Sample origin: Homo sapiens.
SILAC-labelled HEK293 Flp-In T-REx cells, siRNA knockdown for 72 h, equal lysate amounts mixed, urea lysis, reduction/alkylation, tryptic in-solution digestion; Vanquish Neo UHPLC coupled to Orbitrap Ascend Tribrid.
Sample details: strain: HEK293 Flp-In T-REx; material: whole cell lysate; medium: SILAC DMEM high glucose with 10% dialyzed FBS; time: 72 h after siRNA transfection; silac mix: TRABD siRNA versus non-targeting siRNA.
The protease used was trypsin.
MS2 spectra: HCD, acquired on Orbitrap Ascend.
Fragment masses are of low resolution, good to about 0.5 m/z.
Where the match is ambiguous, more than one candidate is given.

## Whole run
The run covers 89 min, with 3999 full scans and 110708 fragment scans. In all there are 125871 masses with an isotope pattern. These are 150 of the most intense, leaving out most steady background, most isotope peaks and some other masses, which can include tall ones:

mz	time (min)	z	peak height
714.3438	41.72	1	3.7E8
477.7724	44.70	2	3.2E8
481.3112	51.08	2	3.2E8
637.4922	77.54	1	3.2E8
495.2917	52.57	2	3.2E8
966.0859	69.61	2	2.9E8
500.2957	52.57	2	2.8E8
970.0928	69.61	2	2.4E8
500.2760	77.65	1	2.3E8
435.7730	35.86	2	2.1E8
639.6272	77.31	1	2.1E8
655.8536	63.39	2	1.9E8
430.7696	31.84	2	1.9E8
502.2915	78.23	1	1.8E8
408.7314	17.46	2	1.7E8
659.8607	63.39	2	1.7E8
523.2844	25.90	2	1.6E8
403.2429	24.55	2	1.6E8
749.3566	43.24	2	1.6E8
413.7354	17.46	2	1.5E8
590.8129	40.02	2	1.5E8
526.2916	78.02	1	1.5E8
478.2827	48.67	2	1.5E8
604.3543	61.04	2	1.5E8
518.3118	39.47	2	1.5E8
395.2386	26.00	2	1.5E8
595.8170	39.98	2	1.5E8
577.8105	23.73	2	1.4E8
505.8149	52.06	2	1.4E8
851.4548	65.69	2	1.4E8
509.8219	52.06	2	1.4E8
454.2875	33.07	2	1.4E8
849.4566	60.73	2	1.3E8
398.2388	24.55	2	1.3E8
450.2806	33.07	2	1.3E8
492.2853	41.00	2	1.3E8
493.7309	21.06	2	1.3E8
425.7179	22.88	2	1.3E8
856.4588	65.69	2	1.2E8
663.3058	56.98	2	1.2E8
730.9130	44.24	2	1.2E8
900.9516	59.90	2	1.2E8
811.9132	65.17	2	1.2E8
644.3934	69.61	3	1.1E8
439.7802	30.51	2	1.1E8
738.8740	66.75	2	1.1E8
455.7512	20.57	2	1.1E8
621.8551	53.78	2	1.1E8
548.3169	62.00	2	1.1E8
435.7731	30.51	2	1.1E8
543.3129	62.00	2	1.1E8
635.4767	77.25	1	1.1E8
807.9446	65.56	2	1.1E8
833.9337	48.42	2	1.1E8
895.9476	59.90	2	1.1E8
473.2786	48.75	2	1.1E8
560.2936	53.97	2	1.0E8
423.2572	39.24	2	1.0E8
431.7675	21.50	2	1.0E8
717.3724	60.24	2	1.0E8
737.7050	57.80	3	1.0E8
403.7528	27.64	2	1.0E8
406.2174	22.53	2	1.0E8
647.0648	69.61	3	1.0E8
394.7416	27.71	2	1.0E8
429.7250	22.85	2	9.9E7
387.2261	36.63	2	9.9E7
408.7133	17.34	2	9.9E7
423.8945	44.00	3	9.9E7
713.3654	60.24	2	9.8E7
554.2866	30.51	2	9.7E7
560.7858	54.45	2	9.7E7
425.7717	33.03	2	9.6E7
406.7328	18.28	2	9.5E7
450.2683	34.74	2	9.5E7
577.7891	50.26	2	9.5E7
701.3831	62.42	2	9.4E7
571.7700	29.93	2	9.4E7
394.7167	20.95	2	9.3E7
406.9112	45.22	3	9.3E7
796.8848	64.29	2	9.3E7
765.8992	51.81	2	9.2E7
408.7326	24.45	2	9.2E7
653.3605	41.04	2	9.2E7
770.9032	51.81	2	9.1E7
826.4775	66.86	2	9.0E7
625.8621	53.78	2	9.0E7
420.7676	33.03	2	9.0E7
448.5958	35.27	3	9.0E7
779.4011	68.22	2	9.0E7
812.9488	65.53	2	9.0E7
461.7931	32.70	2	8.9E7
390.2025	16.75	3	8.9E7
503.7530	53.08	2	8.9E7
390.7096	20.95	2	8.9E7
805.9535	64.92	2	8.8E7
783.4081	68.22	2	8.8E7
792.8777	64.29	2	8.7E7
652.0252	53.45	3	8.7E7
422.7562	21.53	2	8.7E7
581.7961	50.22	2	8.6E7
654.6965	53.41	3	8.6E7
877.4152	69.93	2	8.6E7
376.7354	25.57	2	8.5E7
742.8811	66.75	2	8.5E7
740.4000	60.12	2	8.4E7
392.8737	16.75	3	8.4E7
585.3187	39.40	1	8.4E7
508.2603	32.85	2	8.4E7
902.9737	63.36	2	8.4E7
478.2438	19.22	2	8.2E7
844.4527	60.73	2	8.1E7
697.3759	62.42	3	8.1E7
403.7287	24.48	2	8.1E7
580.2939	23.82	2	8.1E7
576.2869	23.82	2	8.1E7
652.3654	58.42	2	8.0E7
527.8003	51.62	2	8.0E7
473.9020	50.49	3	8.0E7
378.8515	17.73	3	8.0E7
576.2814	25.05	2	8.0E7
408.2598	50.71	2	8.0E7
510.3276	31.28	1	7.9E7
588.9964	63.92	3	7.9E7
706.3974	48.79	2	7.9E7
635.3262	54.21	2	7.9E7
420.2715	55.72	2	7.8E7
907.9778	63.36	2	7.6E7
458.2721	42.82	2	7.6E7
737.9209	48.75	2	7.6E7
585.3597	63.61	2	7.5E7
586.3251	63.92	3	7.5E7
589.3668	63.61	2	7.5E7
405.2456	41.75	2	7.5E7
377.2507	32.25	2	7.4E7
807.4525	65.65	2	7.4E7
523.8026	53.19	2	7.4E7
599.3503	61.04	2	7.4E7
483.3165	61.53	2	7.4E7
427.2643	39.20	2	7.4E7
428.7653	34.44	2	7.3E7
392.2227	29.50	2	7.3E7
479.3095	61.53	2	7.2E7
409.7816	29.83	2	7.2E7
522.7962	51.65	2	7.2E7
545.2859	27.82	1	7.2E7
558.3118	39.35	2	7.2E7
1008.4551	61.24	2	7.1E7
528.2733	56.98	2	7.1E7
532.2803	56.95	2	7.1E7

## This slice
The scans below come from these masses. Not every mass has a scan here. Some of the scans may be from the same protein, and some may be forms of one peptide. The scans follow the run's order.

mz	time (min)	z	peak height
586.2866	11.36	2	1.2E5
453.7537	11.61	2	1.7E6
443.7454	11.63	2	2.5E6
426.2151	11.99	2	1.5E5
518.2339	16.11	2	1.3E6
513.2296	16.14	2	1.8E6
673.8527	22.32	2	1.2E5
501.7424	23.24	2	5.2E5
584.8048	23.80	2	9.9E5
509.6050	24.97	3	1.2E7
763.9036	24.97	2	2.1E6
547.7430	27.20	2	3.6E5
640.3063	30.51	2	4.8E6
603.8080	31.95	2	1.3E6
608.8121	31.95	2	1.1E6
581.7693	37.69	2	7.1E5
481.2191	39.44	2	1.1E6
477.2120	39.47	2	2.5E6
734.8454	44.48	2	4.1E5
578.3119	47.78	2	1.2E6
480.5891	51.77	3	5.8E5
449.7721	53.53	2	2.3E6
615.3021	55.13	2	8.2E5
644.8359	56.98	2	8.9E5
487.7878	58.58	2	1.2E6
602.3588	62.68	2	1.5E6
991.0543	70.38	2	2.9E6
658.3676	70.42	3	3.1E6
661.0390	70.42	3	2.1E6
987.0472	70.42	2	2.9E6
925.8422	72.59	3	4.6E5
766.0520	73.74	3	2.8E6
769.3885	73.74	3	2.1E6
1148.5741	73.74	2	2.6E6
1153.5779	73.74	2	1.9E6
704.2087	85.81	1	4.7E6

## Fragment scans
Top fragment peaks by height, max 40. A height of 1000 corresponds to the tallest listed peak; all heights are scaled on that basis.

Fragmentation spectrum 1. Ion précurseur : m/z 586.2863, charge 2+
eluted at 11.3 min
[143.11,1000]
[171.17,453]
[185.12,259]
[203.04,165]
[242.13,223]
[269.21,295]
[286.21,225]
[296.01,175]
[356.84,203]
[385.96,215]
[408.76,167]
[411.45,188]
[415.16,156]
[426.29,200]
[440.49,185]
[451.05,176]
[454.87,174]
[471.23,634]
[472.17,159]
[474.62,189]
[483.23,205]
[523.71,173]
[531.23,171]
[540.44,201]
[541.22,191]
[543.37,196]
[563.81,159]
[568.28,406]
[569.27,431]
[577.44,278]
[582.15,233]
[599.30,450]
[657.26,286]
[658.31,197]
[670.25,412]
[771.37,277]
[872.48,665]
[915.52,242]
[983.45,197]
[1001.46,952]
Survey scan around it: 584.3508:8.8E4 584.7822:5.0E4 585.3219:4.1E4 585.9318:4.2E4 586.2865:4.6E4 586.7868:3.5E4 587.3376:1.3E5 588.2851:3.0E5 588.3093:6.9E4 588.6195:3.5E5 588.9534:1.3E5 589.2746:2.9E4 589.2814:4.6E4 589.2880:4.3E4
Peaks accounted for:
269.21 → y2 +NK(+8.01)
471.23 → y4 +SD
599.30 → y5 +Q
670.25 → y6 +A
771.37 → y7 +T
872.48 → y8 +T
1001.46 → y9 +E
171.17 → b2 +AV
983.45 → y9-18
143.11 → a2
577.44 → p-18^2
472.17 → y4+i
Best match: AVETTAQSDNK(+8.01)
Estimated confidence: 99%
Next best: none found
Source protein: V-type proton ATPase catalytic subunit A (ATP6V1A, P38606)

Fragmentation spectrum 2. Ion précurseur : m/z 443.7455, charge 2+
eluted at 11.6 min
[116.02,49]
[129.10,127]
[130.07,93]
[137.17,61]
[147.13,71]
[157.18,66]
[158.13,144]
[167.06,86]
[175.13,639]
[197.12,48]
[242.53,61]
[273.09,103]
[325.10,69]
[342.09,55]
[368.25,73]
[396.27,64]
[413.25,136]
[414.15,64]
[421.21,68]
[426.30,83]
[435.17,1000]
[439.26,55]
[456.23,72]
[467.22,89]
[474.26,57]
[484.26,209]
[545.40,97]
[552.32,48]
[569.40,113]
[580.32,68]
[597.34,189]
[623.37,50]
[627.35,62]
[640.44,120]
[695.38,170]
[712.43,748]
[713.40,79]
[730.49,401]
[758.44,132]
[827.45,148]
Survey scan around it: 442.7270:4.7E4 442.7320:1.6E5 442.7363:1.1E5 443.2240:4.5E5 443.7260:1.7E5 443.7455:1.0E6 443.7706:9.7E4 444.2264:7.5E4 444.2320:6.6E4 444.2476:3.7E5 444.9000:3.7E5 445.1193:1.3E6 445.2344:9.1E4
Peaks accounted for:
175.13 → y1 +R
474.26 → y4 +ALD
545.40 → y5 +A
730.49 → y7 +GQ
342.09 → b3 +RGQ
413.25 → b4 +A
484.26 → b5 +A
597.34 → b6 +L
712.43 → b7 +D
157.18 → y1-18
158.13 → y1-17
456.23 → y4-18
197.12 → b2-17
325.10 → b3-17
396.27 → b4-17
467.22 → b5-17
580.32 → b6-17
695.38 → b7-17
129.10 → a1
569.40 → a6
273.09 → y2-17 or y5^2
435.17 → p-18^2
Best match: RGQAALDR
Estimated confidence: 99%
Next best: none found
Source protein: Large ribosomal subunit protein uL13 (RPL13A, P40429)

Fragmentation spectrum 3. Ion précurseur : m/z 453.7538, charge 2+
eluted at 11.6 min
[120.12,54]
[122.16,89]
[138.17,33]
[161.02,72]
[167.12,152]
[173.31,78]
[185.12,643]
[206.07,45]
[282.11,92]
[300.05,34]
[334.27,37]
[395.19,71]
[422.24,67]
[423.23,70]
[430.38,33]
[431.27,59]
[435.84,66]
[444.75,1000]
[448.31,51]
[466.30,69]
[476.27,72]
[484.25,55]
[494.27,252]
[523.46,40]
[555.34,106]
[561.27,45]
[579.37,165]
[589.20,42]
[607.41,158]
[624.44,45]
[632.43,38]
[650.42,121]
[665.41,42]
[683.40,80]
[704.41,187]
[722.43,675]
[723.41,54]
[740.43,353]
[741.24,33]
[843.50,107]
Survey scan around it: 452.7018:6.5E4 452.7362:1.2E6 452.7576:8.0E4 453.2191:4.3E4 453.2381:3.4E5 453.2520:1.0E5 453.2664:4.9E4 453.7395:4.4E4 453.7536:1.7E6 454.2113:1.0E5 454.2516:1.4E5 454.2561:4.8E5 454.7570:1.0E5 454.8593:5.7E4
Peaks accounted for:
185.12 → y1 +R(+10.01)
300.05 → y2 +D
484.25 → y4 +AL
555.34 → y5 +A
683.40 → y6 +Q
740.43 → y7 +G
423.23 → b4
494.27 → b5 +A
607.41 → b6 +L
722.43 → b7 +D
167.12 → y1-18
282.11 → y2-18
665.41 → y6-18
206.07 → b2-18
334.27 → b3-18
476.27 → b5-18
704.41 → b7-18
579.37 → a6
444.75 → p-18^2
741.24 → y7+i
Best match: R(+10.01)GQAALDR(+10.01)
Estimated confidence: 99%
Next best: none found
Source protein: Large ribosomal subunit protein uL13 (RPL13A, P40429)

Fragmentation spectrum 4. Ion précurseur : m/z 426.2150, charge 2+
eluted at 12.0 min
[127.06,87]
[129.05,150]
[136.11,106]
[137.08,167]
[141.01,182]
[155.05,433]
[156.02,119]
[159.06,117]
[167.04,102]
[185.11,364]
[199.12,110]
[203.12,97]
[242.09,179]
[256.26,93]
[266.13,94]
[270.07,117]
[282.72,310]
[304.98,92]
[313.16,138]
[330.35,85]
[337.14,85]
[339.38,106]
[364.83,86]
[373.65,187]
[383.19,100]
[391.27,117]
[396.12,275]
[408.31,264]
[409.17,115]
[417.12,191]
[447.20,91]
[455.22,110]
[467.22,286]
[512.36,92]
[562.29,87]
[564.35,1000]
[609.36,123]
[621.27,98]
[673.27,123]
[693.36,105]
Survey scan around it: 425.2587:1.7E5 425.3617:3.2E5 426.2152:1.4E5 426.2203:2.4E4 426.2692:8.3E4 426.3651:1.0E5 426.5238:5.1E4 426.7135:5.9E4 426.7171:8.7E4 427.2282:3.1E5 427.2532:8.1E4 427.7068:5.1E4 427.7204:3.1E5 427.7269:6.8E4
Peaks accounted for:
185.11 → y1 +R(+10.01)
396.12 → y4 +GGP
467.22 → y5 +A
564.35 → y6 +P
282.72 → y6^2
693.36 → y7 +E
159.06 → b2 +AS
141.01 → b2-18
270.07 → b3-18
417.12 → p-18^2
Best match: ASEPAGGPR(+10.01)
Estimated confidence: 99%
Next best: none found
Source protein: Ataxin-2-like protein (ATXN2L, Q8WWM7)

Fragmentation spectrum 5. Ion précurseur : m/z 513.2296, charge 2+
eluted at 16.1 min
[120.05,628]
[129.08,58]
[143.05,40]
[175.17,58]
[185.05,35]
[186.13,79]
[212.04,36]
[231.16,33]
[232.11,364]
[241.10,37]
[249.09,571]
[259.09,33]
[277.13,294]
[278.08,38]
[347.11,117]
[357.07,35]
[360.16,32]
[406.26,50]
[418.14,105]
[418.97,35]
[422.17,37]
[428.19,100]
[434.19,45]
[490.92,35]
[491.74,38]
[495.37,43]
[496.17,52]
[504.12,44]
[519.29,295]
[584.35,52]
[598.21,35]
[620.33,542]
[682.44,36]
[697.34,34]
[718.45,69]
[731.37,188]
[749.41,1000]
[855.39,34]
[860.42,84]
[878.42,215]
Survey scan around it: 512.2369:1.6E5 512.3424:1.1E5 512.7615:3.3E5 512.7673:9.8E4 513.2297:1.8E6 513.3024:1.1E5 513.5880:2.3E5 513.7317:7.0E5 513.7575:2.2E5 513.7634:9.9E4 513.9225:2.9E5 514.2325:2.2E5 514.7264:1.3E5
Peaks accounted for:
175.17 → y1 +R
232.11 → y2 +G
347.11 → y3 +D
418.14 → y4 +A
519.29 → y5 +T
620.33 → y6 +T
749.41 → y7 +E
878.42 → y8 +E
277.13 → b2 +FE
406.26 → b3 +E
731.37 → y7-18
860.42 → y8-18
259.09 → b2-18
249.09 → a2
418.97 → y4+i
Best match: FEETTADGR
Estimated confidence: 99%
Next best: none found
Source protein: Fatty acid-binding protein 5 (FABP5, Q01469)

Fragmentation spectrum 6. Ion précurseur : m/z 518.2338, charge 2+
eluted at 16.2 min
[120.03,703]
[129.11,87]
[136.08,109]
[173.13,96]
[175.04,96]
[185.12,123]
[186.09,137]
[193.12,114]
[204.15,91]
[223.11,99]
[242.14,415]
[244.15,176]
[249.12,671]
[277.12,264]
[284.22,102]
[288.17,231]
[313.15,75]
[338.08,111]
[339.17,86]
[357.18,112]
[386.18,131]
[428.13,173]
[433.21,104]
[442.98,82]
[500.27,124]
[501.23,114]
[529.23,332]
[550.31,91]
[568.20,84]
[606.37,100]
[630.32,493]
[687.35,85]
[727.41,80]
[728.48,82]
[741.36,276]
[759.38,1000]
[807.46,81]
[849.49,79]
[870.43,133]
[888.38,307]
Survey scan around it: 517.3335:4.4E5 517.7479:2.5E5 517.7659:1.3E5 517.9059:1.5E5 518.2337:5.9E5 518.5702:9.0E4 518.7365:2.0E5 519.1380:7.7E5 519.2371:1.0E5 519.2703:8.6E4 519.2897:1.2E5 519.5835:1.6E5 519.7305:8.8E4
Relative to scan 5, the neutral mass is about 10.01 Da heavier. Shared peaks include scan 5's b2. Shifted by that mass: scan 5's y1 to 185.12, y2 to 242.14, y3 to 357.18, y4 to 428.13, y5 to 529.23.
Peaks accounted for:
185.12 → y1 +R(+10.01)
242.14 → y2 +G
357.18 → y3 +D
428.13 → y4 +A
529.23 → y5 +T
630.32 → y6 +T
759.38 → y7 +E
888.38 → y8 +E
277.12 → b2 +FE
741.36 → y7-18
249.12 → a2
Best match: FEETTADGR(+10.01)
Estimated confidence: 99%
Next best: none found
Source protein: Fatty acid-binding protein 5 (FABP5, Q01469)

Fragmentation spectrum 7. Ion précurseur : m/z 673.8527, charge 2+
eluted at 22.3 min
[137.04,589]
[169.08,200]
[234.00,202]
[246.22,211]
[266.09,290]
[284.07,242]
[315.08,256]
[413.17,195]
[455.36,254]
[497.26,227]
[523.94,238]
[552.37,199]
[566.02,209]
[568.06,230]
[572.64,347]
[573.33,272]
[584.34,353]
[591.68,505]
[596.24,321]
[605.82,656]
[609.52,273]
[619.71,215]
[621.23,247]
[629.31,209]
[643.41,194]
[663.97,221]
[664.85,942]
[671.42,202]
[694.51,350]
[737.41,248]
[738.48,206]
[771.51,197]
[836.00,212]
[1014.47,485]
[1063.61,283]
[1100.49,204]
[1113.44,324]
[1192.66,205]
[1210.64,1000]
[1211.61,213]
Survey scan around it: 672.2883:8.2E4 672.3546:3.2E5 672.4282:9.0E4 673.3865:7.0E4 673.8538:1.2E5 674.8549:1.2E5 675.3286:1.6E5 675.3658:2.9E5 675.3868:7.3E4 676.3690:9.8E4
Peaks accounted for:
284.07 → y2 +EK(+8.01)
413.17 → y3 +E
643.41 → y5 +TE
1014.47 → y8 +EEL
1113.44 → y9 +V
1210.64 → y10 +P
605.82 → y10^2
234.00 → b2 +K(+8.01)P
1063.61 → b9
1192.66 → b10 +E
137.04 → y1-18
266.09 → y2-18
315.08 → b3-18
573.33 → b5-18
664.85 → p-18^2
1211.61 → y10+i
Best match: K(+8.01)PVEELTEEEK(+8.01)
Estimated confidence: 99%
Next best: none found
Source protein: Small ribosomal subunit protein uS7m (MRPS7, Q9Y2R9)

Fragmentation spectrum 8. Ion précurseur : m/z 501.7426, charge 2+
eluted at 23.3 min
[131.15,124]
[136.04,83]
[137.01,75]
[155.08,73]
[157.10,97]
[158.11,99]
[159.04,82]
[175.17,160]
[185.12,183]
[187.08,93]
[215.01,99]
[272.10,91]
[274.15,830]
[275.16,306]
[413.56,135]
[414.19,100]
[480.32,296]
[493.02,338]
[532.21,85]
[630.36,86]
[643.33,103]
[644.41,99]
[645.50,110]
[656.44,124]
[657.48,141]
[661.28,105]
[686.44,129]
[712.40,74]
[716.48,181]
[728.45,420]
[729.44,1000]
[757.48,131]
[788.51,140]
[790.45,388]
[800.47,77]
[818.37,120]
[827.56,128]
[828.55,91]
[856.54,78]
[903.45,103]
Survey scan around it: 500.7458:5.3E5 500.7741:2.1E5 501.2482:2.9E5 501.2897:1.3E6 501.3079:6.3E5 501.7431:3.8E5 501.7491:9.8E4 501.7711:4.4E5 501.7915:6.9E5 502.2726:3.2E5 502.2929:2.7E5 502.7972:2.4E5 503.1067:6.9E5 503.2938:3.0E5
Peaks accounted for:
185.12 → y1 +R(+10.01)
272.10 → y2 +S
532.21 → y4 +ME
661.28 → y5 +E
790.45 → y6 +E
903.45 → y7 +L
818.37 → b7
643.33 → y5-18
800.47 → b7-18
493.02 → p-18^2
Best match: VLEEMESR(+10.01)
Estimated confidence: 99%
Next best: none found
Source protein: Protein lin-7 homolog C (LIN7C, Q9NUP9)

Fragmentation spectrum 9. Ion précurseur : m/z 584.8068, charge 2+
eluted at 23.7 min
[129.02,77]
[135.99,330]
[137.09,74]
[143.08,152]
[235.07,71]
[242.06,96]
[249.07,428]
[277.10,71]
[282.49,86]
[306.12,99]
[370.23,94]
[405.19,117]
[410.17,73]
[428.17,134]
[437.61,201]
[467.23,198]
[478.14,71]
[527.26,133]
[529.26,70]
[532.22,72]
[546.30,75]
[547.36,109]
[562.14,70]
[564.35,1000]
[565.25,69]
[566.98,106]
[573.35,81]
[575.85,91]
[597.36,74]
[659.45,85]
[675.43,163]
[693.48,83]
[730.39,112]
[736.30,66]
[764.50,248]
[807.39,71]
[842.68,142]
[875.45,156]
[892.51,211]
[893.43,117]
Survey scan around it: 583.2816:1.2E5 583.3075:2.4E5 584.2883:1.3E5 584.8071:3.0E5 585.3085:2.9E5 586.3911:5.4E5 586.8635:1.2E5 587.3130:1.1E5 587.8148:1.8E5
Peaks accounted for:
370.23 → y3 +TNK(+8.01)
467.23 → y4 +P
564.35 → y5 +P
693.48 → y6 +E
764.50 → y7 +A
892.51 → y8 +Q
277.10 → b2 +YI
405.19 → b3 +Q
546.30 → y5-18
547.36 → y5-17
675.43 → y6-18
875.45 → y8-17
249.07 → a2
575.85 → p-18^2
565.25 → y5+i
893.43 → y8+i
Best match: YIQAEPPTNK(+8.01)
Estimated confidence: 99%
Next best: none found
Source protein: SWI/SNF complex subunit SMARCC2 (SMARCC2, Q8TAQ2)

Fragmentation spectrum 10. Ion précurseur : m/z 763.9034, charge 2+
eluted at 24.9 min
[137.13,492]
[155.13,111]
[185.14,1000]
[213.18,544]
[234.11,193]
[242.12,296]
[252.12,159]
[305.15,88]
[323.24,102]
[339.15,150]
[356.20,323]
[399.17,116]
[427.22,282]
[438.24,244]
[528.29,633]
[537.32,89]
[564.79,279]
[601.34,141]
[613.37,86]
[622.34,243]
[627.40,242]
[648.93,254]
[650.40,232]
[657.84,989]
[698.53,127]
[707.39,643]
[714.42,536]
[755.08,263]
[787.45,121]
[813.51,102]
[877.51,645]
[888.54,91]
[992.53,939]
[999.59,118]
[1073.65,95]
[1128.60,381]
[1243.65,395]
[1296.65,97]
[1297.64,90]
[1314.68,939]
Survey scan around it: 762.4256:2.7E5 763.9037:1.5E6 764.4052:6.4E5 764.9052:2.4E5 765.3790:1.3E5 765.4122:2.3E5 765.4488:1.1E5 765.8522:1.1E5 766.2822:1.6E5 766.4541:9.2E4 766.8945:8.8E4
Peaks accounted for:
155.13 → y1 +K(+8.01)
242.12 → y2 +S
356.20 → y3 +N
427.22 → y4 +A
528.29 → y5 +T
627.40 → y6 +V
714.42 → y7 +S
877.51 → y8 +Y
992.53 → y9 +D
1128.60 → y10 +K(+8.01)
564.79 → y10^2
1243.65 → y11 +D
1314.68 → y12 +A
657.84 → y12^2
707.39 → y13^2 +V
213.18 → b2 +IV
399.17 → b4 +AD
650.40 → b6 +K(+8.01)D
813.51 → b7 +Y
999.59 → b9 +SV
137.13 → y1-18
339.15 → y3-17
613.37 → y11-18^2
1296.65 → y12-18
648.93 → y12-18^2
698.53 → y13-18^2
185.14 → a2
622.34 → y11^2 or a6
755.08 → p-18^2
Best match: IVADK(+8.01)DYSVTANSK(+8.01)
Estimated confidence: 99%
Next best: none found
Source protein: L-lactate dehydrogenase B chain (LDHB, P07195)

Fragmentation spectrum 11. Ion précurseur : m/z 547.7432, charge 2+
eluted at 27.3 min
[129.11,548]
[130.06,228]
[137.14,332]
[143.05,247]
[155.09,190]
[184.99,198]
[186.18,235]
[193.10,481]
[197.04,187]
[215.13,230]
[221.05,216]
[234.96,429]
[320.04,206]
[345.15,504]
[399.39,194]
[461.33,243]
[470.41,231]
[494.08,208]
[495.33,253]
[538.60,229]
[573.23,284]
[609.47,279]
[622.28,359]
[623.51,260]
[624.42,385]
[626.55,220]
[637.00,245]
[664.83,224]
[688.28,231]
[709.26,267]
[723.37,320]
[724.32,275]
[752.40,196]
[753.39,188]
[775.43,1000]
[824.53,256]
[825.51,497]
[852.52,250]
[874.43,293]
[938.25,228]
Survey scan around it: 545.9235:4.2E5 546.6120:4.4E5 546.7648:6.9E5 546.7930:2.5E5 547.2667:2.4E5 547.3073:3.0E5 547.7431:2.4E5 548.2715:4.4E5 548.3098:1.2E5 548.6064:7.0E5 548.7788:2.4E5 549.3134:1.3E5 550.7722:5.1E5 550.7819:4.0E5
Peaks accounted for:
184.99 → y1 +R(+10.01)
345.15 → y2 +C(+57.02)
573.23 → y4 +ID
688.28 → y5 +D
775.43 → y6 +S
874.43 → y7 +V
221.05 → b2 +GY
320.04 → b3 +V
193.10 → a2
538.60 → p-18^2
Best match: GYVSDIDC(+57.02)R(+10.01)
Estimated confidence: 99%
Next best: none found
Source protein: Glutamate--cysteine ligase catalytic subunit (GCLC, P48506)

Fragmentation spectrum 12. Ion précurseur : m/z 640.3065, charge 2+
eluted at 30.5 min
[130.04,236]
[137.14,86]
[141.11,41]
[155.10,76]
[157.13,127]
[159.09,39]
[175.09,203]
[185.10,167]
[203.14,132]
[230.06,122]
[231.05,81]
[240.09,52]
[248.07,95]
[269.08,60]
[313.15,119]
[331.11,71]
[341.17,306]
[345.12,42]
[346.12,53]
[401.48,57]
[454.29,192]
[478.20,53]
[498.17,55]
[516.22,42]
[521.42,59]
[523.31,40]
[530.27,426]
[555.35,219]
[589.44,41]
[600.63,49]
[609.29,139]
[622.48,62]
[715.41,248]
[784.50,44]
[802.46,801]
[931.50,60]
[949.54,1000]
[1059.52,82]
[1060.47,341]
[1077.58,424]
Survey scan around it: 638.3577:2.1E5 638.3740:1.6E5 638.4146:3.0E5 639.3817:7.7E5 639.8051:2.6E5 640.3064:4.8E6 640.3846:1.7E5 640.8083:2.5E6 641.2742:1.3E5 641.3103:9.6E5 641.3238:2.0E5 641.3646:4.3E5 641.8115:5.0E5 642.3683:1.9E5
Peaks accounted for:
155.10 → y1 +K(+8.01)
341.17 → y3 +GE
454.29 → y4 +L
555.35 → y5 +T
715.41 → y6 +C(+57.02)
802.46 → y7 +S
949.54 → y8 +F
1077.58 → y9 +Q
203.14 → b2 +TT
331.11 → b3 +Q
478.20 → b4 +F
137.14 → y1-18
784.50 → y7-18
931.50 → y8-18
1059.52 → y9-18
1060.47 → y9-17
530.27 → y9-18^2
185.10 → b2-18
313.15 → b3-18
175.09 → a2
Best match: TTQFSC(+57.02)TLGEK(+8.01)
Estimated confidence: 99%
Next best: none found
Source protein: Fatty acid-binding protein 5 (FABP5, Q01469)

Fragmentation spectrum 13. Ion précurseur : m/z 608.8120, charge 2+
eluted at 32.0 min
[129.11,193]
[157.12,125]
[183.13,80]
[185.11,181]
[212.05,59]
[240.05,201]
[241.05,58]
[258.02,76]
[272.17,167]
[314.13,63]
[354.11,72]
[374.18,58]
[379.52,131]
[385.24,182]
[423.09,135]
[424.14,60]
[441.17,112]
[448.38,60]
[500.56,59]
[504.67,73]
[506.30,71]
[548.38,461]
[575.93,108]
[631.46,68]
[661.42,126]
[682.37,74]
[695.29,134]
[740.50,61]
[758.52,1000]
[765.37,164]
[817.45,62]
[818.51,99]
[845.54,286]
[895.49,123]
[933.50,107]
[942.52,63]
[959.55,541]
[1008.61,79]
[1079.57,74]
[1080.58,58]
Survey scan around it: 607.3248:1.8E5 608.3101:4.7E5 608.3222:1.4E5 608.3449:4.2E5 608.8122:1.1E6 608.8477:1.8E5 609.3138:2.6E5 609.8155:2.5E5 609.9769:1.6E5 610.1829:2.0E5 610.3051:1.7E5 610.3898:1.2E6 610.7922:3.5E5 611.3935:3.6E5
Peaks accounted for:
185.11 → y1 +R(+10.01)
272.17 → y2 +S
385.24 → y3 +I
548.38 → y4 +Y
661.42 → y5 +I
758.52 → y6 +P
845.54 → y7 +S
959.55 → y8 +N
258.02 → b2 +EQ
740.50 → y6-18
942.52 → y8-17
240.05 → b2-18
354.11 → b3-18
441.17 → b4-18
Best match: EQNSPIYISR(+10.01)
Estimated confidence: 99%
Next best: none found
Source protein: Protein lin-7 homolog C (LIN7C, Q9NUP9) (or a close relative)

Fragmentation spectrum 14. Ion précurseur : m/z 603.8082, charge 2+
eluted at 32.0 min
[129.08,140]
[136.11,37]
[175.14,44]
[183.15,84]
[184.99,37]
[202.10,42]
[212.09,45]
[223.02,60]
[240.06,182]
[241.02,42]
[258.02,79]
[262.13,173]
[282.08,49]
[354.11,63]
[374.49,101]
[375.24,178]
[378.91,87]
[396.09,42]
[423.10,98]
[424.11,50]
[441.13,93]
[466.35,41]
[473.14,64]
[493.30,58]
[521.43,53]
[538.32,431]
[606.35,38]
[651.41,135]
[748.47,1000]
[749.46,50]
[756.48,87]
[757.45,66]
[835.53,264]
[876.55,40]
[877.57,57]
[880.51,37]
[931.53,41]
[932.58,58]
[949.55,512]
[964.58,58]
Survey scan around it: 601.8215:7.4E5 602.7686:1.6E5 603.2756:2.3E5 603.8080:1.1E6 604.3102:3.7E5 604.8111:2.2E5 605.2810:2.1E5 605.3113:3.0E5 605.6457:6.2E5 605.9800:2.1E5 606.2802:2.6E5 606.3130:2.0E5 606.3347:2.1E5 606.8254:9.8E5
Relative to scan 13, the neutral mass is about 10.01 Da lighter. The peaks in common include that scan's b2. Shifted by that mass: scan 13's y1 to 175.14, y2 to 262.13, y3 to 375.24, y4 to 538.32, y5 to 651.41.
Peaks accounted for:
175.14 → y1 +R
262.13 → y2 +S
375.24 → y3 +I
538.32 → y4 +Y
651.41 → y5 +I
748.47 → y6 +P
835.53 → y7 +S
949.55 → y8 +N
258.02 → b2 +EQ
931.53 → y8-18
932.58 → y8-17
240.06 → b2-18
354.11 → b3-18
441.13 → b4-18
136.11 → immonium Y
749.46 → y6+i
Best match: EQNSPIYISR
Estimated confidence: 99%
Next best: none found
Source protein: Protein lin-7 homolog C (LIN7C, Q9NUP9) (or a close relative)

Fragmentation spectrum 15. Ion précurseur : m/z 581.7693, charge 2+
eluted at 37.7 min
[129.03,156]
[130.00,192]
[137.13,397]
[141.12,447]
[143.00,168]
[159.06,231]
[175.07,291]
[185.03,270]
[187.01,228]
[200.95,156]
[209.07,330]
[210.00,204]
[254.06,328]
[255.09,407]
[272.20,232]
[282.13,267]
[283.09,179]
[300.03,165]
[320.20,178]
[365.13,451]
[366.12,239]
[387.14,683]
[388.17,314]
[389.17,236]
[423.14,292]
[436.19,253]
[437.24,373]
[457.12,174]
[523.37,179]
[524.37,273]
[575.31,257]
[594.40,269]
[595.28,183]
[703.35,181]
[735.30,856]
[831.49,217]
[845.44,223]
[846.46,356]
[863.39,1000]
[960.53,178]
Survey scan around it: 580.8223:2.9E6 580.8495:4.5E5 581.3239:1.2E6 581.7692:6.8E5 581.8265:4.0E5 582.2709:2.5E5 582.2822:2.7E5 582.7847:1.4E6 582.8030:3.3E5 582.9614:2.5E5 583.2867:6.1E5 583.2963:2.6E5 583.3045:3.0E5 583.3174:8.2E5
Peaks accounted for:
185.03 → y1 +R(+10.01)
389.17 → y3 +GF
575.31 → y5 +GE
735.30 → y6 +C(+57.02)
863.39 → y7 +Q
300.03 → b2 +LW
845.44 → y7-18
282.13 → b2-18
272.20 → a2
159.06 → immonium W
Best match: LWQC(+57.02)GEGFR(+10.01)
Estimated confidence: 99%
Next best: none found
Source protein: U3 small nucleolar RNA-interacting protein 2 (RRP9, O43818)

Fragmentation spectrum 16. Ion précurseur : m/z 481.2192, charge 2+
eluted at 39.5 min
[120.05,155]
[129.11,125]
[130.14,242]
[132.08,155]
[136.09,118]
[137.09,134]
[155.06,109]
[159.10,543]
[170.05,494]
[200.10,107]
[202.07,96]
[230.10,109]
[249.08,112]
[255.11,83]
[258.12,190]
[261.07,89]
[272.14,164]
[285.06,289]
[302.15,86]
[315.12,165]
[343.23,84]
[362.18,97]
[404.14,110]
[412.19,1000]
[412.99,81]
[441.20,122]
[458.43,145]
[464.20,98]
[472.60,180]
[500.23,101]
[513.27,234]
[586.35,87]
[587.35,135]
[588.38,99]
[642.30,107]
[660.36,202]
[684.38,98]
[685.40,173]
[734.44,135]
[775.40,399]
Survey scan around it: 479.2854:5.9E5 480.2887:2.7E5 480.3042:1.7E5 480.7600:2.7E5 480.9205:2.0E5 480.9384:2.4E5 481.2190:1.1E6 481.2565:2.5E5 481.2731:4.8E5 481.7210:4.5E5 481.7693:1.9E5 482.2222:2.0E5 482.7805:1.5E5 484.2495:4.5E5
Peaks accounted for:
155.06 → y1 +K(+8.01)
315.12 → y2 +C(+57.02)
412.19 → y3 +P
513.27 → y4 +T
660.36 → y5 +F
775.40 → y6 +D
302.15 → b2 +WD
137.09 → y1-18
642.30 → y5-18
120.05 → immonium F
Best match: WDFTPC(+57.02)K(+8.01)
Estimated confidence: 99%
Next best: none found
Source protein: V-type proton ATPase catalytic subunit A (ATP6V1A, P38606)

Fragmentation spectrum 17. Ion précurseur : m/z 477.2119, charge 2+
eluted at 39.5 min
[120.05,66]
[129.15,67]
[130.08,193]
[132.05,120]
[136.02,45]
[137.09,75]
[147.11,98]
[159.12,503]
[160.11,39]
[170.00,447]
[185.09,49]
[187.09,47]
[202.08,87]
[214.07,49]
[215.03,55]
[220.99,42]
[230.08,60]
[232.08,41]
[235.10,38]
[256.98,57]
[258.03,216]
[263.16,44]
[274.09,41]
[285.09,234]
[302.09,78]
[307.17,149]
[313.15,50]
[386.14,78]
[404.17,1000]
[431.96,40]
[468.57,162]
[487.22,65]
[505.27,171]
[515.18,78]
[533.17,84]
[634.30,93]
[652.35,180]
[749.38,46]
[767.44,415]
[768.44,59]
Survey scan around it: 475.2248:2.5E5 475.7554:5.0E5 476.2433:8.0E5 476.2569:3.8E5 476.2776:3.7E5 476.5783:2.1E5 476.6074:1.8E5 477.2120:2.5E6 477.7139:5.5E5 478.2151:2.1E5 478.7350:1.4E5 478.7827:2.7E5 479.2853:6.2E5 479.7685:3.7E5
Relative to scan 16, the neutral mass is about 8.01 Da lighter. The peaks in common include that scan's b2. Moved by the same mass: that scan's y1 to 147.11, y2 to 307.17, y3 to 404.17, y4 to 505.27, y5 to 652.35.
Peaks accounted for:
147.11 → y1 +K
307.17 → y2 +C(+57.02)
404.17 → y3 +P
505.27 → y4 +T
652.35 → y5 +F
767.44 → y6 +D
302.09 → b2 +WD
129.15 → y1-18
130.08 → y1-17
386.14 → y3-18
487.22 → y4-18
634.30 → y5-18
749.38 → y6-18
285.09 → b2-17
274.09 → a2
468.57 → p-18^2
120.05 → immonium F
768.44 → y6+i
Best match: WDFTPC(+57.02)K
Estimated confidence: 99%
Next best: none found
Source protein: V-type proton ATPase catalytic subunit A (ATP6V1A, P38606)

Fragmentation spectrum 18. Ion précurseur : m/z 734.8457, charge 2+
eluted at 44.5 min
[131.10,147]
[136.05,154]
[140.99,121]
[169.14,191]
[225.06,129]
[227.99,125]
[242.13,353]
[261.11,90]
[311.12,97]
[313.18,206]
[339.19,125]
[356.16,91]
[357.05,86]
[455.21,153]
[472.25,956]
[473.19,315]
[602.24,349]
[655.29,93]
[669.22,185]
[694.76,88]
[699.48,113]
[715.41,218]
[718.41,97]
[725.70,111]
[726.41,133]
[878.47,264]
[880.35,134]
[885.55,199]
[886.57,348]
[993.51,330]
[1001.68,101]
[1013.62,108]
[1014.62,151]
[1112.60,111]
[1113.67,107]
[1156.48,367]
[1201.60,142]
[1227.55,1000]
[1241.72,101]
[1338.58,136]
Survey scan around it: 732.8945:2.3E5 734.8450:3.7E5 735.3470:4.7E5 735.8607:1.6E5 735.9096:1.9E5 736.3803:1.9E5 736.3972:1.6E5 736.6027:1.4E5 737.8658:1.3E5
Peaks accounted for:
602.24 → y5
715.41 → y6 +L
878.47 → y7 +Y
993.51 → y8 +D
1156.48 → y9 +Y
1227.55 → y10 +A
242.13 → b2 +IQ
455.21 → y4-18
1338.58 → y11-17
225.06 → b2-17
313.18 → b3 or y3
725.70 → p-18^2
136.05 → immonium Y
Best match: IQAYDYLEC(+57.02)SAK(+8.01)
Estimated confidence: 99%
Next best: none found
Source protein: Rho-related GTP-binding protein RhoB (RHOB, P62745)

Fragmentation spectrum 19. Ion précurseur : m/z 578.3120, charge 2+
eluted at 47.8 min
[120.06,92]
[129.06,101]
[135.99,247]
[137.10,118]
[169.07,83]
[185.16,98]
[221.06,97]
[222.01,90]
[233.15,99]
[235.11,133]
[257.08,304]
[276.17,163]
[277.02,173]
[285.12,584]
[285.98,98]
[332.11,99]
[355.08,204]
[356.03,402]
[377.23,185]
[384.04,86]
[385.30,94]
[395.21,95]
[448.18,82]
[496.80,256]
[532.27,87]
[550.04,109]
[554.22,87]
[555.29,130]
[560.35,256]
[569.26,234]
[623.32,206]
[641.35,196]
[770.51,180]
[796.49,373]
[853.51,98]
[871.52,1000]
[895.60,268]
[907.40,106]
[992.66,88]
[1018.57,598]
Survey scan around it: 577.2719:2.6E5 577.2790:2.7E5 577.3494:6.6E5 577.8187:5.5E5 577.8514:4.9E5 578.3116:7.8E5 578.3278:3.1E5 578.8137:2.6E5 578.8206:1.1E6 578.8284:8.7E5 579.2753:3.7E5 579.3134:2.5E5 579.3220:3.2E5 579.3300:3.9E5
Peaks accounted for:
185.16 → y1 +R(+10.01)
395.21 → y3 +PL
641.35 → y5 +FV
770.51 → y6 +E
871.52 → y7 +T
1018.57 → y8 +F
285.12 → b2 +HF
377.23 → y3-18
853.51 → y7-18
257.08 → a2
569.26 → p-18^2
120.06 → immonium F
Best match: HFTEFVPLR(+10.01)
Estimated confidence: 99%
Next best: none found
Source protein: V-type proton ATPase catalytic subunit A (ATP6V1A, P38606)

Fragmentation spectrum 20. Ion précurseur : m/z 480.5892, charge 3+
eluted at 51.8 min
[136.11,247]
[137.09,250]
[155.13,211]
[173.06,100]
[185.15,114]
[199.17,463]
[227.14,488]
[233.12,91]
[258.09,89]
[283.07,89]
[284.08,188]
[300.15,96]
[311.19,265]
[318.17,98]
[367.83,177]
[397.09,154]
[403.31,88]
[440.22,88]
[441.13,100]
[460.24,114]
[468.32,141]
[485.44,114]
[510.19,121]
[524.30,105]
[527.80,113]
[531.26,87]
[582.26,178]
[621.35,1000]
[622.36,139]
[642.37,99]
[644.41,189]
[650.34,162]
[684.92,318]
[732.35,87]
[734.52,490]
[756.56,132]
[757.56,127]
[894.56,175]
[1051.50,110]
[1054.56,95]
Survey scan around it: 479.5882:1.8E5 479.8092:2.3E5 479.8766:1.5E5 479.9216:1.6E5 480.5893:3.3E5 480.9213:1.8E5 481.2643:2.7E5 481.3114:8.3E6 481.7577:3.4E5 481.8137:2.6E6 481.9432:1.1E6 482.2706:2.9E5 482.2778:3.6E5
Peaks accounted for:
155.13 → y1 +K(+8.01)
318.17 → y2 +Y
460.24 → y4 +AA
531.26 → y5 +A
644.41 → y6 +L
894.56 → y8 +HI
1054.56 → y9 +C(+57.02)
527.80 → y9^2
684.92 → y13^2
1051.50 → b11
300.15 → y2-18
137.09 → y1-18 or b4^2
136.11 → immonium Y
Best match: AGGSLC(+57.02)HILAAAYK(+8.01)
Estimated confidence: 99%
Next best: none found
Source protein: SWI/SNF complex subunit SMARCC2 (SMARCC2, Q8TAQ2)

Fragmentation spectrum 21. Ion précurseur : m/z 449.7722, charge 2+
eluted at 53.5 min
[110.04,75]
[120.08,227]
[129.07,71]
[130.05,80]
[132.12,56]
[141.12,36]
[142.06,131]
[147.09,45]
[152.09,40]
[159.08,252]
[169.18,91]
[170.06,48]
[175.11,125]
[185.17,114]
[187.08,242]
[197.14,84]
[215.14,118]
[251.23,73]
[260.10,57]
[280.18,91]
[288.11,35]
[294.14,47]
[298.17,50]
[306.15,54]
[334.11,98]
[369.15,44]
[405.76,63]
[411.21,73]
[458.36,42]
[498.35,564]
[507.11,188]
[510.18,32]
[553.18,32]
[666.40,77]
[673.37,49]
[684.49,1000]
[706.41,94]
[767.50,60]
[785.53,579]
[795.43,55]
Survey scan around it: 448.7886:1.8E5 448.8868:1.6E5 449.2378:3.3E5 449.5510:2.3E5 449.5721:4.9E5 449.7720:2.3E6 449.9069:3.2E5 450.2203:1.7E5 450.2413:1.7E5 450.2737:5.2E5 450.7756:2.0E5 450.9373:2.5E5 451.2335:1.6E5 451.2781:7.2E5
Peaks accounted for:
185.17 → y1 +R(+10.01)
298.17 → y2 +I
411.21 → y3 +I
498.35 → y4 +S
684.49 → y5 +W
785.53 → y6 +T
215.14 → b2 +IT
280.18 → y2-18
666.40 → y5-18
767.50 → y6-18
197.14 → b2-18
187.08 → a2
159.08 → immonium W
Best match: ITWSIIR(+10.01)
Estimated confidence: 99%
Next best: none found
Source protein: V-type proton ATPase catalytic subunit A (ATP6V1A, P38606)

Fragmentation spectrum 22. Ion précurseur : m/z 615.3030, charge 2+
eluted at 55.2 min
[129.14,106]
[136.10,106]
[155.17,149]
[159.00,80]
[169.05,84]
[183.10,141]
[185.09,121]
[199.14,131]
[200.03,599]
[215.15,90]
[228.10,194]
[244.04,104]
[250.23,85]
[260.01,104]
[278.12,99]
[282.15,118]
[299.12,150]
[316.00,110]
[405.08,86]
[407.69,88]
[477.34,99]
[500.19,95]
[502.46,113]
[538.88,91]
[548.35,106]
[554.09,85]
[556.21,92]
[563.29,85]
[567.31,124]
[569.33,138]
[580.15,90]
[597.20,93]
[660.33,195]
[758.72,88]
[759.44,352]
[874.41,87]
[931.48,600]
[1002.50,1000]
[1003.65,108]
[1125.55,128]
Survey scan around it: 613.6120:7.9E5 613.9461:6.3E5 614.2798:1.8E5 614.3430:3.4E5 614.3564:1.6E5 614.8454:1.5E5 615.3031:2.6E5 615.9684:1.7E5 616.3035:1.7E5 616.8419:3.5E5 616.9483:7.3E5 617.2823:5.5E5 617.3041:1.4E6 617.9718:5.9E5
Peaks accounted for:
185.09 → y1 +R(+10.01)
500.19 → y4 +AIM
660.33 → y5 +C(+57.02)
759.44 → y6 +V
874.41 → y7 +D
931.48 → y8 +G
1002.50 → y9 +A
228.10 → b2 +NL
299.12 → b3 +A
282.15 → b3-17
200.03 → a2
1003.65 → y9+i
Best match: NLAGDVC(+57.02)AIMR(+10.01)
Estimated confidence: 99%
Next best: none found
Source protein: SWI/SNF complex subunit SMARCC2 (SMARCC2, Q8TAQ2)

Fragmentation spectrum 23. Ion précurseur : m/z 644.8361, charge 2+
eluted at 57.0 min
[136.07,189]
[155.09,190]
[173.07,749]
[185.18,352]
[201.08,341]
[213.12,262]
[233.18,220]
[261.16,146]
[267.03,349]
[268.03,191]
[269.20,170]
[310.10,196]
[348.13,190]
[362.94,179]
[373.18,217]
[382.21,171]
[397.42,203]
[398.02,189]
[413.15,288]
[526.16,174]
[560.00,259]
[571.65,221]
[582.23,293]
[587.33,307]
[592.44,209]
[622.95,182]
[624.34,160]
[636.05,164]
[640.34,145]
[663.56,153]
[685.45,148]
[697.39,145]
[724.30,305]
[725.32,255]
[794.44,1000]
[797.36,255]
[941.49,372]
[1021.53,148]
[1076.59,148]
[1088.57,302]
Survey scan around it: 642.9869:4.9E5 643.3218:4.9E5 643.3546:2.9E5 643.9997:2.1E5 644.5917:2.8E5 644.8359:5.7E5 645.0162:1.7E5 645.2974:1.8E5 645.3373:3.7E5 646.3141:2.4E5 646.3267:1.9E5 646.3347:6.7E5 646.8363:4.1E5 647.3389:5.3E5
Peaks accounted for:
155.09 → y1 +K(+8.01)
269.20 → y2 +N
382.21 → y3 +I
582.23 → y5 +EA
697.39 → y6 +D
794.44 → y7 +P
941.49 → y8 +F
1088.57 → y9 +F
201.08 → b2 +SL
348.13 → b3 +F
173.07 → a2
592.44 → b5 or y10-18^2
636.05 → p-18^2
Best match: SLFFPDEAINK(+8.01)
Estimated confidence: 99%
Next best: none found
Source protein: Glutamate--cysteine ligase catalytic subunit (GCLC, P48506)

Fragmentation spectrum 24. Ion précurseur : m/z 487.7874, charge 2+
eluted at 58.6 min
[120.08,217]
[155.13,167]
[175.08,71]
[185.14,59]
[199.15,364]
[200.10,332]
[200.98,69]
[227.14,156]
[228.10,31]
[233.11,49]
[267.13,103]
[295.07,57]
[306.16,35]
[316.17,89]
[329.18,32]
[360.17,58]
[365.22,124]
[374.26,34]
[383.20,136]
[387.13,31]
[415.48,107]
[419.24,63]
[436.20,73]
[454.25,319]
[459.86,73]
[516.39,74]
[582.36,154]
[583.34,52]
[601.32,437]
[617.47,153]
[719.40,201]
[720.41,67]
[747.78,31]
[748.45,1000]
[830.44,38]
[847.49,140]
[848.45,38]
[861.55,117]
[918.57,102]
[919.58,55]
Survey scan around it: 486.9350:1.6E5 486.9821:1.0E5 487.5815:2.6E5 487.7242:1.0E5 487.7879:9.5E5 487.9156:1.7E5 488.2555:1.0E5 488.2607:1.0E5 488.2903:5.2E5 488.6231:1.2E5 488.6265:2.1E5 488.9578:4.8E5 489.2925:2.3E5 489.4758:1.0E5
Peaks accounted for:
185.14 → y1 +R(+10.01)
383.20 → y3 +PT
454.25 → y4 +A
601.32 → y5 +F
748.45 → y6 +F
861.55 → y7 +L
227.14 → b2 +LL
374.26 → b3 +F
365.22 → y3-18
436.20 → y4-18
199.15 → a2
120.08 → immonium F
Best match: LLFFAPTR(+10.01)
Estimated confidence: 99%
Next best: none found
Source protein: Induced myeloid leukemia cell differentiation protein Mcl-1 (MCL1, Q07820)

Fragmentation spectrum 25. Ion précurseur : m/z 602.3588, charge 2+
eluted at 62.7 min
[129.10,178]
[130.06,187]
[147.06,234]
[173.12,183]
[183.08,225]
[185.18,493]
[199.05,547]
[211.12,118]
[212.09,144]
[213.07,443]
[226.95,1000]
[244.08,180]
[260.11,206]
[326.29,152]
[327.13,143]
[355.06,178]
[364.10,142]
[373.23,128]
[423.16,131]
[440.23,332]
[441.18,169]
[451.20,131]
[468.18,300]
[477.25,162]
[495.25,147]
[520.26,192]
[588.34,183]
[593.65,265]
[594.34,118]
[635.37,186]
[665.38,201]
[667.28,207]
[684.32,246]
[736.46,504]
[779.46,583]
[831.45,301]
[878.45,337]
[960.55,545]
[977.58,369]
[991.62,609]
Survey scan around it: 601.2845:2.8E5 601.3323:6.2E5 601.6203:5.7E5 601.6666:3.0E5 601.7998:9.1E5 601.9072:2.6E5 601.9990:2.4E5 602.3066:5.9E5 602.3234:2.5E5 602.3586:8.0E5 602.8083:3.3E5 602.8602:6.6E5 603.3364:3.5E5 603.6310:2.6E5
Peaks accounted for:
495.25 → y3 +YFR(+10.01)
594.34 → y4 +V
665.38 → y5 +A
779.46 → y6 +N
878.45 → y7 +V
440.23 → y7^2
991.62 → y8 +L
213.07 → b2 +LV
326.29 → b3 +L
477.25 → y3-18
185.18 → y1 or a2
593.65 → p-18^2
Best match: LVLVNAVYFR(+10.01)
Estimated confidence: 99%
Next best: none found
Source protein: Serpin B6 (SERPINB6, P35237)

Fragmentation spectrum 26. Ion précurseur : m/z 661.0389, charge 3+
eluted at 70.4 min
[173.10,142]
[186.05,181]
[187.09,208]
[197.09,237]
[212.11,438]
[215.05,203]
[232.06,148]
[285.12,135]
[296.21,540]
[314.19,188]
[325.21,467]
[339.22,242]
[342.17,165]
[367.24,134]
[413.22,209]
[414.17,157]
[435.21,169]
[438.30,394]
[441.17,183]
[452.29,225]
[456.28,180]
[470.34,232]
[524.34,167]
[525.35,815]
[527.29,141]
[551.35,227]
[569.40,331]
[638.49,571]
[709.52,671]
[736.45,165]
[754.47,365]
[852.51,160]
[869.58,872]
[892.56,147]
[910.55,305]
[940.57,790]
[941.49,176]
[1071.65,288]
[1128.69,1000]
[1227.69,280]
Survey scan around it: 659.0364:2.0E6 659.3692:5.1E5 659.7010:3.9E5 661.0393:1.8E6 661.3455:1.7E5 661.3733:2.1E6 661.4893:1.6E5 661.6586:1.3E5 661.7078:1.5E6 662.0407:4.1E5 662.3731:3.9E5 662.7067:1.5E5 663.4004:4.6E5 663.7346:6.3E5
Peaks accounted for:
212.11 → y2 +GK(+8.01)
325.21 → y3 +L
438.30 → y4 +I
525.35 → y5 +S
638.49 → y6 +I
709.52 → y7 +A
869.58 → y8 +C(+57.02)
435.21 → y8^2
940.57 → y9 +A
1071.65 → y10 +M
1128.69 → y11 +G
1227.69 → y12 +V
215.05 → b2 +IT
314.19 → b3 +V
413.22 → b4 +V
470.34 → b5 +G
569.40 → b6 +V
754.47 → b8 +GQ
910.55 → b10 +VG
852.51 → y8-17
527.29 → y10-18^2
197.09 → b2-18
296.21 → b3-18
452.29 → b5-18
551.35 → b6-18
736.45 → b8-18
892.56 → b10-18
187.09 → a2
941.49 → y9+i
Best match: ITVVGVGQVGMAC(+57.02)AISILGK(+8.01)
Estimated confidence: 99%
Next best: none found
Source protein: L-lactate dehydrogenase B chain (LDHB, P07195)

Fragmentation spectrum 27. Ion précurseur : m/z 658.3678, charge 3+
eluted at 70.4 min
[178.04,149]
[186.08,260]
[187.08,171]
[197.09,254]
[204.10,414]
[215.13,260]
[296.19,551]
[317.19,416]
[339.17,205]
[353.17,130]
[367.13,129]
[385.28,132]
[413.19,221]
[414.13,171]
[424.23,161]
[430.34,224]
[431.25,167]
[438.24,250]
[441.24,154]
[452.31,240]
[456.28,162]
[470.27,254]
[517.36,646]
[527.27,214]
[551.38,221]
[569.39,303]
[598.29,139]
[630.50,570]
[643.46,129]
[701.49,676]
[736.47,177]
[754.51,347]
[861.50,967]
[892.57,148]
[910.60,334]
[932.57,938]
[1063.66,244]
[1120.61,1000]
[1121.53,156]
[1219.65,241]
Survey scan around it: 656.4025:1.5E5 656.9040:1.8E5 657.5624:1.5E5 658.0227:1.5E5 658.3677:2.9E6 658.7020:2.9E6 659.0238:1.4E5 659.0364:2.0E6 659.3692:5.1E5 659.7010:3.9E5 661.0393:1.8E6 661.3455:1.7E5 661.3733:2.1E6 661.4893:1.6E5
Against scan 26, this peptide measures about 8.01 Da lighter. Shared peaks include that scan's b2, b5, b6, b8 and b10. Moved by the same mass: that scan's y2 to 204.10, y3 to 317.19, y4 to 430.34, y5 to 517.36, y6 to 630.50.
Peaks accounted for:
204.10 → y2 +GK
317.19 → y3 +L
430.34 → y4 +I
517.36 → y5 +S
630.50 → y6 +I
701.49 → y7 +A
861.50 → y8 +C(+57.02)
932.57 → y9 +A
1063.66 → y10 +M
1120.61 → y11 +G
1219.65 → y12 +V
215.13 → b2 +IT
470.27 → b5 +VVG
569.39 → b6 +V
754.51 → b8 +GQ
910.60 → b10 +VG
186.08 → y2-18
197.09 → b2-18
296.19 → b3-18
452.31 → b5-18
551.38 → b6-18
736.47 → b8-18
892.57 → b10-18
385.28 → a4
1121.53 → y11+i
Best match: ITVVGVGQVGMAC(+57.02)AISILGK
Estimated confidence: 99%
Next best: none found
Source protein: L-lactate dehydrogenase B chain (LDHB, P07195)

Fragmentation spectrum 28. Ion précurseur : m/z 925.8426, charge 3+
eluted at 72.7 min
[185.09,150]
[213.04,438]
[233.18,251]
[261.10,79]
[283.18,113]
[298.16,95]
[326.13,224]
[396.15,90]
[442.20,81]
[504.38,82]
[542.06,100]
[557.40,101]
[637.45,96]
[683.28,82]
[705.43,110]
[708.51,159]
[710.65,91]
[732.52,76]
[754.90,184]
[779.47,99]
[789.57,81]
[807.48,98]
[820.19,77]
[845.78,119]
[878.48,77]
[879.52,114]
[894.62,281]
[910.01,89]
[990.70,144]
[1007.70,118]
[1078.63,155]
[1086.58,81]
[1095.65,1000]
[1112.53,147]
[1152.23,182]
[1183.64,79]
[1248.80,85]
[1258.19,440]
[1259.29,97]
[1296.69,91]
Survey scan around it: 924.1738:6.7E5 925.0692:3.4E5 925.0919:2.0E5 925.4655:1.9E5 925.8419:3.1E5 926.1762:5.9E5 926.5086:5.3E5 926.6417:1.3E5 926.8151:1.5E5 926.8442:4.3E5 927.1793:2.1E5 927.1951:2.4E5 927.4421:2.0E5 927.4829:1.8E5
Peaks accounted for:
283.18 → y3 +GAK(+8.01)
396.15 → y4 +L
637.45 → y7 +AVA
708.51 → y8 +A
807.48 → y9 +V
894.62 → y10 +S
1007.70 → y11 +I
504.38 → y11^2
1078.63 → y12 +A
1248.80 → y14 +GI
990.70 → y21^2
1095.65 → y23^2 +PI
1152.23 → y24^2 +I
1258.19 → y26^2 +PD
261.10 → b2 +LF
683.28 → b6
789.57 → y9-18
233.18 → a2
1086.58 → b10-17 or y23-18^2
Best match: LFPDIPIGYSGHETGIAISVAAVALGAK(+8.01)
Estimated confidence: 99%
Next best: none found
Source protein: N-acetylneuraminate-9-phosphate synthase (NANS, Q9NR45)

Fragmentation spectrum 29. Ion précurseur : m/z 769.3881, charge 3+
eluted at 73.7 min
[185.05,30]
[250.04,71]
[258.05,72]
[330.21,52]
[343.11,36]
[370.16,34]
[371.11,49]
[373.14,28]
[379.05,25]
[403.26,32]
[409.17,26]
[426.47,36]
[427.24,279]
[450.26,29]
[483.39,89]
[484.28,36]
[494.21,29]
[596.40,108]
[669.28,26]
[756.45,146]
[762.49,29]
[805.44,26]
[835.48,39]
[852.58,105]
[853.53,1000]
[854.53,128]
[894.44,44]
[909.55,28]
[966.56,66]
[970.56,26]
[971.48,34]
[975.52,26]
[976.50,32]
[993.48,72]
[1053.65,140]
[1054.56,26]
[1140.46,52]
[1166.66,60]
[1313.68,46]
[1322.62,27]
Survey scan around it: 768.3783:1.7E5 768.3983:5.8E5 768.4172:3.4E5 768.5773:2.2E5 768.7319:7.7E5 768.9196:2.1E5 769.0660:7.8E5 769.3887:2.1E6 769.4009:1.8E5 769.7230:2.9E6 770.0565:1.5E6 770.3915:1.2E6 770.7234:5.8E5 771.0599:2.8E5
Peaks accounted for:
185.05 → y1 +R(+10.01)
370.16 → y3 +NA
483.39 → y4 +L
596.40 → y5 +I
756.45 → y6 +C(+57.02)
853.53 → y7 +P
427.24 → y7^2
966.56 → y8 +L
1053.65 → y9 +S
1166.66 → y10 +L
1313.68 → y11 +F
409.17 → b4
894.44 → b8
993.48 → b9 +V
1140.46 → b10 +F
835.48 → y7-18
762.49 → y13-18^2
975.52 → b9-18
976.50 → b9-17
1322.62 → b12-18
484.28 → y4+i
854.53 → y7+i
1054.56 → y9+i
Best match: GMYGIENEVFLSLPC(+57.02)ILNAR(+10.01)
Estimated confidence: 99%
Next best: none found
Source protein: L-lactate dehydrogenase B chain (LDHB, P07195)

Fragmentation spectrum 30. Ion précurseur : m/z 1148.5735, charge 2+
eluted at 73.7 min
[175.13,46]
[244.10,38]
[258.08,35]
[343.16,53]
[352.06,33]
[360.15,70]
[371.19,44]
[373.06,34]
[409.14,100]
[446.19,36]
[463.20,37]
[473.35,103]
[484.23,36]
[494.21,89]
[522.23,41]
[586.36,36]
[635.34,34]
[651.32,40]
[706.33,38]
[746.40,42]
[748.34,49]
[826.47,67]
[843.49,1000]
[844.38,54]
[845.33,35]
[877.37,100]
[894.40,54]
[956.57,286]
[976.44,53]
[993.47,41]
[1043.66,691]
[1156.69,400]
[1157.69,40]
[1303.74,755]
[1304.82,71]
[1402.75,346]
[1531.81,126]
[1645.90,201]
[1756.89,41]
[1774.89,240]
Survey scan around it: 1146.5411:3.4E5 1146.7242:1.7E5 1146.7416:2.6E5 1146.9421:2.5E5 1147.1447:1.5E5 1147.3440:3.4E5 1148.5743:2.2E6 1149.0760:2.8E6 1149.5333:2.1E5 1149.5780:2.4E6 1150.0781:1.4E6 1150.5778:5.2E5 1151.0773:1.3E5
Relative to scan 29, the neutral mass is about 10.01 Da lighter. The peaks in common include that scan's b4, b8 and b9. Moved by the same mass: that scan's y1 to 175.13, y3 to 360.15, y4 to 473.35, y5 to 586.36, y6 to 746.40.
Peaks accounted for:
175.13 → y1 +R
360.15 → y3 +NA
473.35 → y4 +L
586.36 → y5 +I
746.40 → y6 +C(+57.02)
843.49 → y7 +P
956.57 → y8 +L
1043.66 → y9 +S
1156.69 → y10 +L
1303.74 → y11 +F
1402.75 → y12 +V
1531.81 → y13 +E
1645.90 → y14 +N
1774.89 → y15 +E
352.06 → b3 +GMY
409.14 → b4 +G
522.23 → b5 +I
651.32 → b6 +E
894.40 → b8 +NE
993.47 → b9 +V
343.16 → y3-17
826.47 → y7-17
1756.89 → y15-18
748.34 → b7-17
877.37 → b8-17
976.44 → b9-17
494.21 → a5
844.38 → y7+i
1157.69 → y10+i
1304.82 → y11+i
Best match: GMYGIENEVFLSLPC(+57.02)ILNAR
Estimated confidence: 99%
Next best: none found
Source protein: L-lactate dehydrogenase B chain (LDHB, P07195)

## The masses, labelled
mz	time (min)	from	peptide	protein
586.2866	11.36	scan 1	AVETTAQSDNK(+8.01)	ATP6V1A
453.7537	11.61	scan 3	R(+10.01)GQAALDR(+10.01)	RPL13A
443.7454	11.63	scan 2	RGQAALDR	RPL13A
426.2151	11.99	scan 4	ASEPAGGPR(+10.01)	ATXN2L
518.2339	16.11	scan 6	FEETTADGR(+10.01)	FABP5
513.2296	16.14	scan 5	FEETTADGR	FABP5
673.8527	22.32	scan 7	K(+8.01)PVEELTEEEK(+8.01)	MRPS7
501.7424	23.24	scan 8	VLEEMESR(+10.01)	LIN7C
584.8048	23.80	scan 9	YIQAEPPTNK(+8.01)	SMARCC2
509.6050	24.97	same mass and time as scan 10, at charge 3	IVADK(+8.01)DYSVTANSK(+8.01)	LDHB
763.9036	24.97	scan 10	IVADK(+8.01)DYSVTANSK(+8.01)	LDHB
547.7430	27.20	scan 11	GYVSDIDC(+57.02)R(+10.01)	GCLC
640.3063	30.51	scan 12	TTQFSC(+57.02)TLGEK(+8.01)	FABP5
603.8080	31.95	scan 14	EQNSPIYISR	LIN7C (or a close relative)
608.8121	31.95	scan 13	EQNSPIYISR(+10.01)	LIN7C (or a close relative)
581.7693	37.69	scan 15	LWQC(+57.02)GEGFR(+10.01)	RRP9
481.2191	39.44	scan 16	WDFTPC(+57.02)K(+8.01)	ATP6V1A
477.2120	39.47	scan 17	WDFTPC(+57.02)K	ATP6V1A
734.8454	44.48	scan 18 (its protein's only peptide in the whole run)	IQAYDYLEC(+57.02)SAK(+8.01)	RHOB (rests on one peptide)
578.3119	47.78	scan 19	HFTEFVPLR(+10.01)	ATP6V1A
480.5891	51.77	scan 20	AGGSLC(+57.02)HILAAAYK(+8.01)	SMARCC2
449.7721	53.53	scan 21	ITWSIIR(+10.01)	ATP6V1A
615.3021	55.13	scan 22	NLAGDVC(+57.02)AIMR(+10.01)	SMARCC2
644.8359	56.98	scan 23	SLFFPDEAINK(+8.01)	GCLC
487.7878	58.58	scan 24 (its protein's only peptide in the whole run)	LLFFAPTR(+10.01)	MCL1 (rests on one peptide)
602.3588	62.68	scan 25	LVLVNAVYFR(+10.01)	SERPINB6
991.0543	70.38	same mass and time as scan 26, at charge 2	ITVVGVGQVGMAC(+57.02)AISILGK(+8.01)	LDHB
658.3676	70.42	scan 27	ITVVGVGQVGMAC(+57.02)AISILGK	LDHB
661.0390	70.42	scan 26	ITVVGVGQVGMAC(+57.02)AISILGK(+8.01)	LDHB
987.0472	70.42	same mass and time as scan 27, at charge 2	ITVVGVGQVGMAC(+57.02)AISILGK	LDHB
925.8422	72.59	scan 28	LFPDIPIGYSGHETGIAISVAAVALGAK(+8.01)	NANS
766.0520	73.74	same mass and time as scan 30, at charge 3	GMYGIENEVFLSLPC(+57.02)ILNAR	LDHB
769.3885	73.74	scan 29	GMYGIENEVFLSLPC(+57.02)ILNAR(+10.01)	LDHB
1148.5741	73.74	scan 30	GMYGIENEVFLSLPC(+57.02)ILNAR	LDHB
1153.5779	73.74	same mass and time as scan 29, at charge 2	GMYGIENEVFLSLPC(+57.02)ILNAR(+10.01)	LDHB
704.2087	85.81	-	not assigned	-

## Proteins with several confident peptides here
- Scans 1, 16, 17, 19 and 21: 4 peptides of V-type proton ATPase catalytic subunit A (ATP6V1A, P38606). These scans cover residues 133-139, 468-476 and 554-571 of its 617 residues.
- Scans 5, 6 and 12: 2 peptides of Fatty acid-binding protein 5 (FABP5, Q01469). These scans cover residues 62-81 of its 135 residues.
- Scans 8, 13 and 14: 2 peptides of Protein lin-7 homolog C (LIN7C, Q9NUP9). These scans cover residues 112-121 and 177-184 of its 197 residues. 1 of the peptides could also come from a close relative.
- Scans 9, 20 and 22: 3 peptides of SWI/SNF complex subunit SMARCC2 (SMARCC2, Q8TAQ2). These scans cover residues 38-47, 86-99 and 489-499 of its 1214 residues.
- Scans 10, 26, 27, 29 and 30: 3 peptides of L-lactate dehydrogenase B chain (LDHB, P07195). These scans cover residues 24-43, 78-91 and 280-299 of its 334 residues.
- Scans 11 and 23: 2 peptides of Glutamate--cysteine ligase catalytic subunit (GCLC, P48506). These scans cover residues 172-182 and 288-296 of its 637 residues.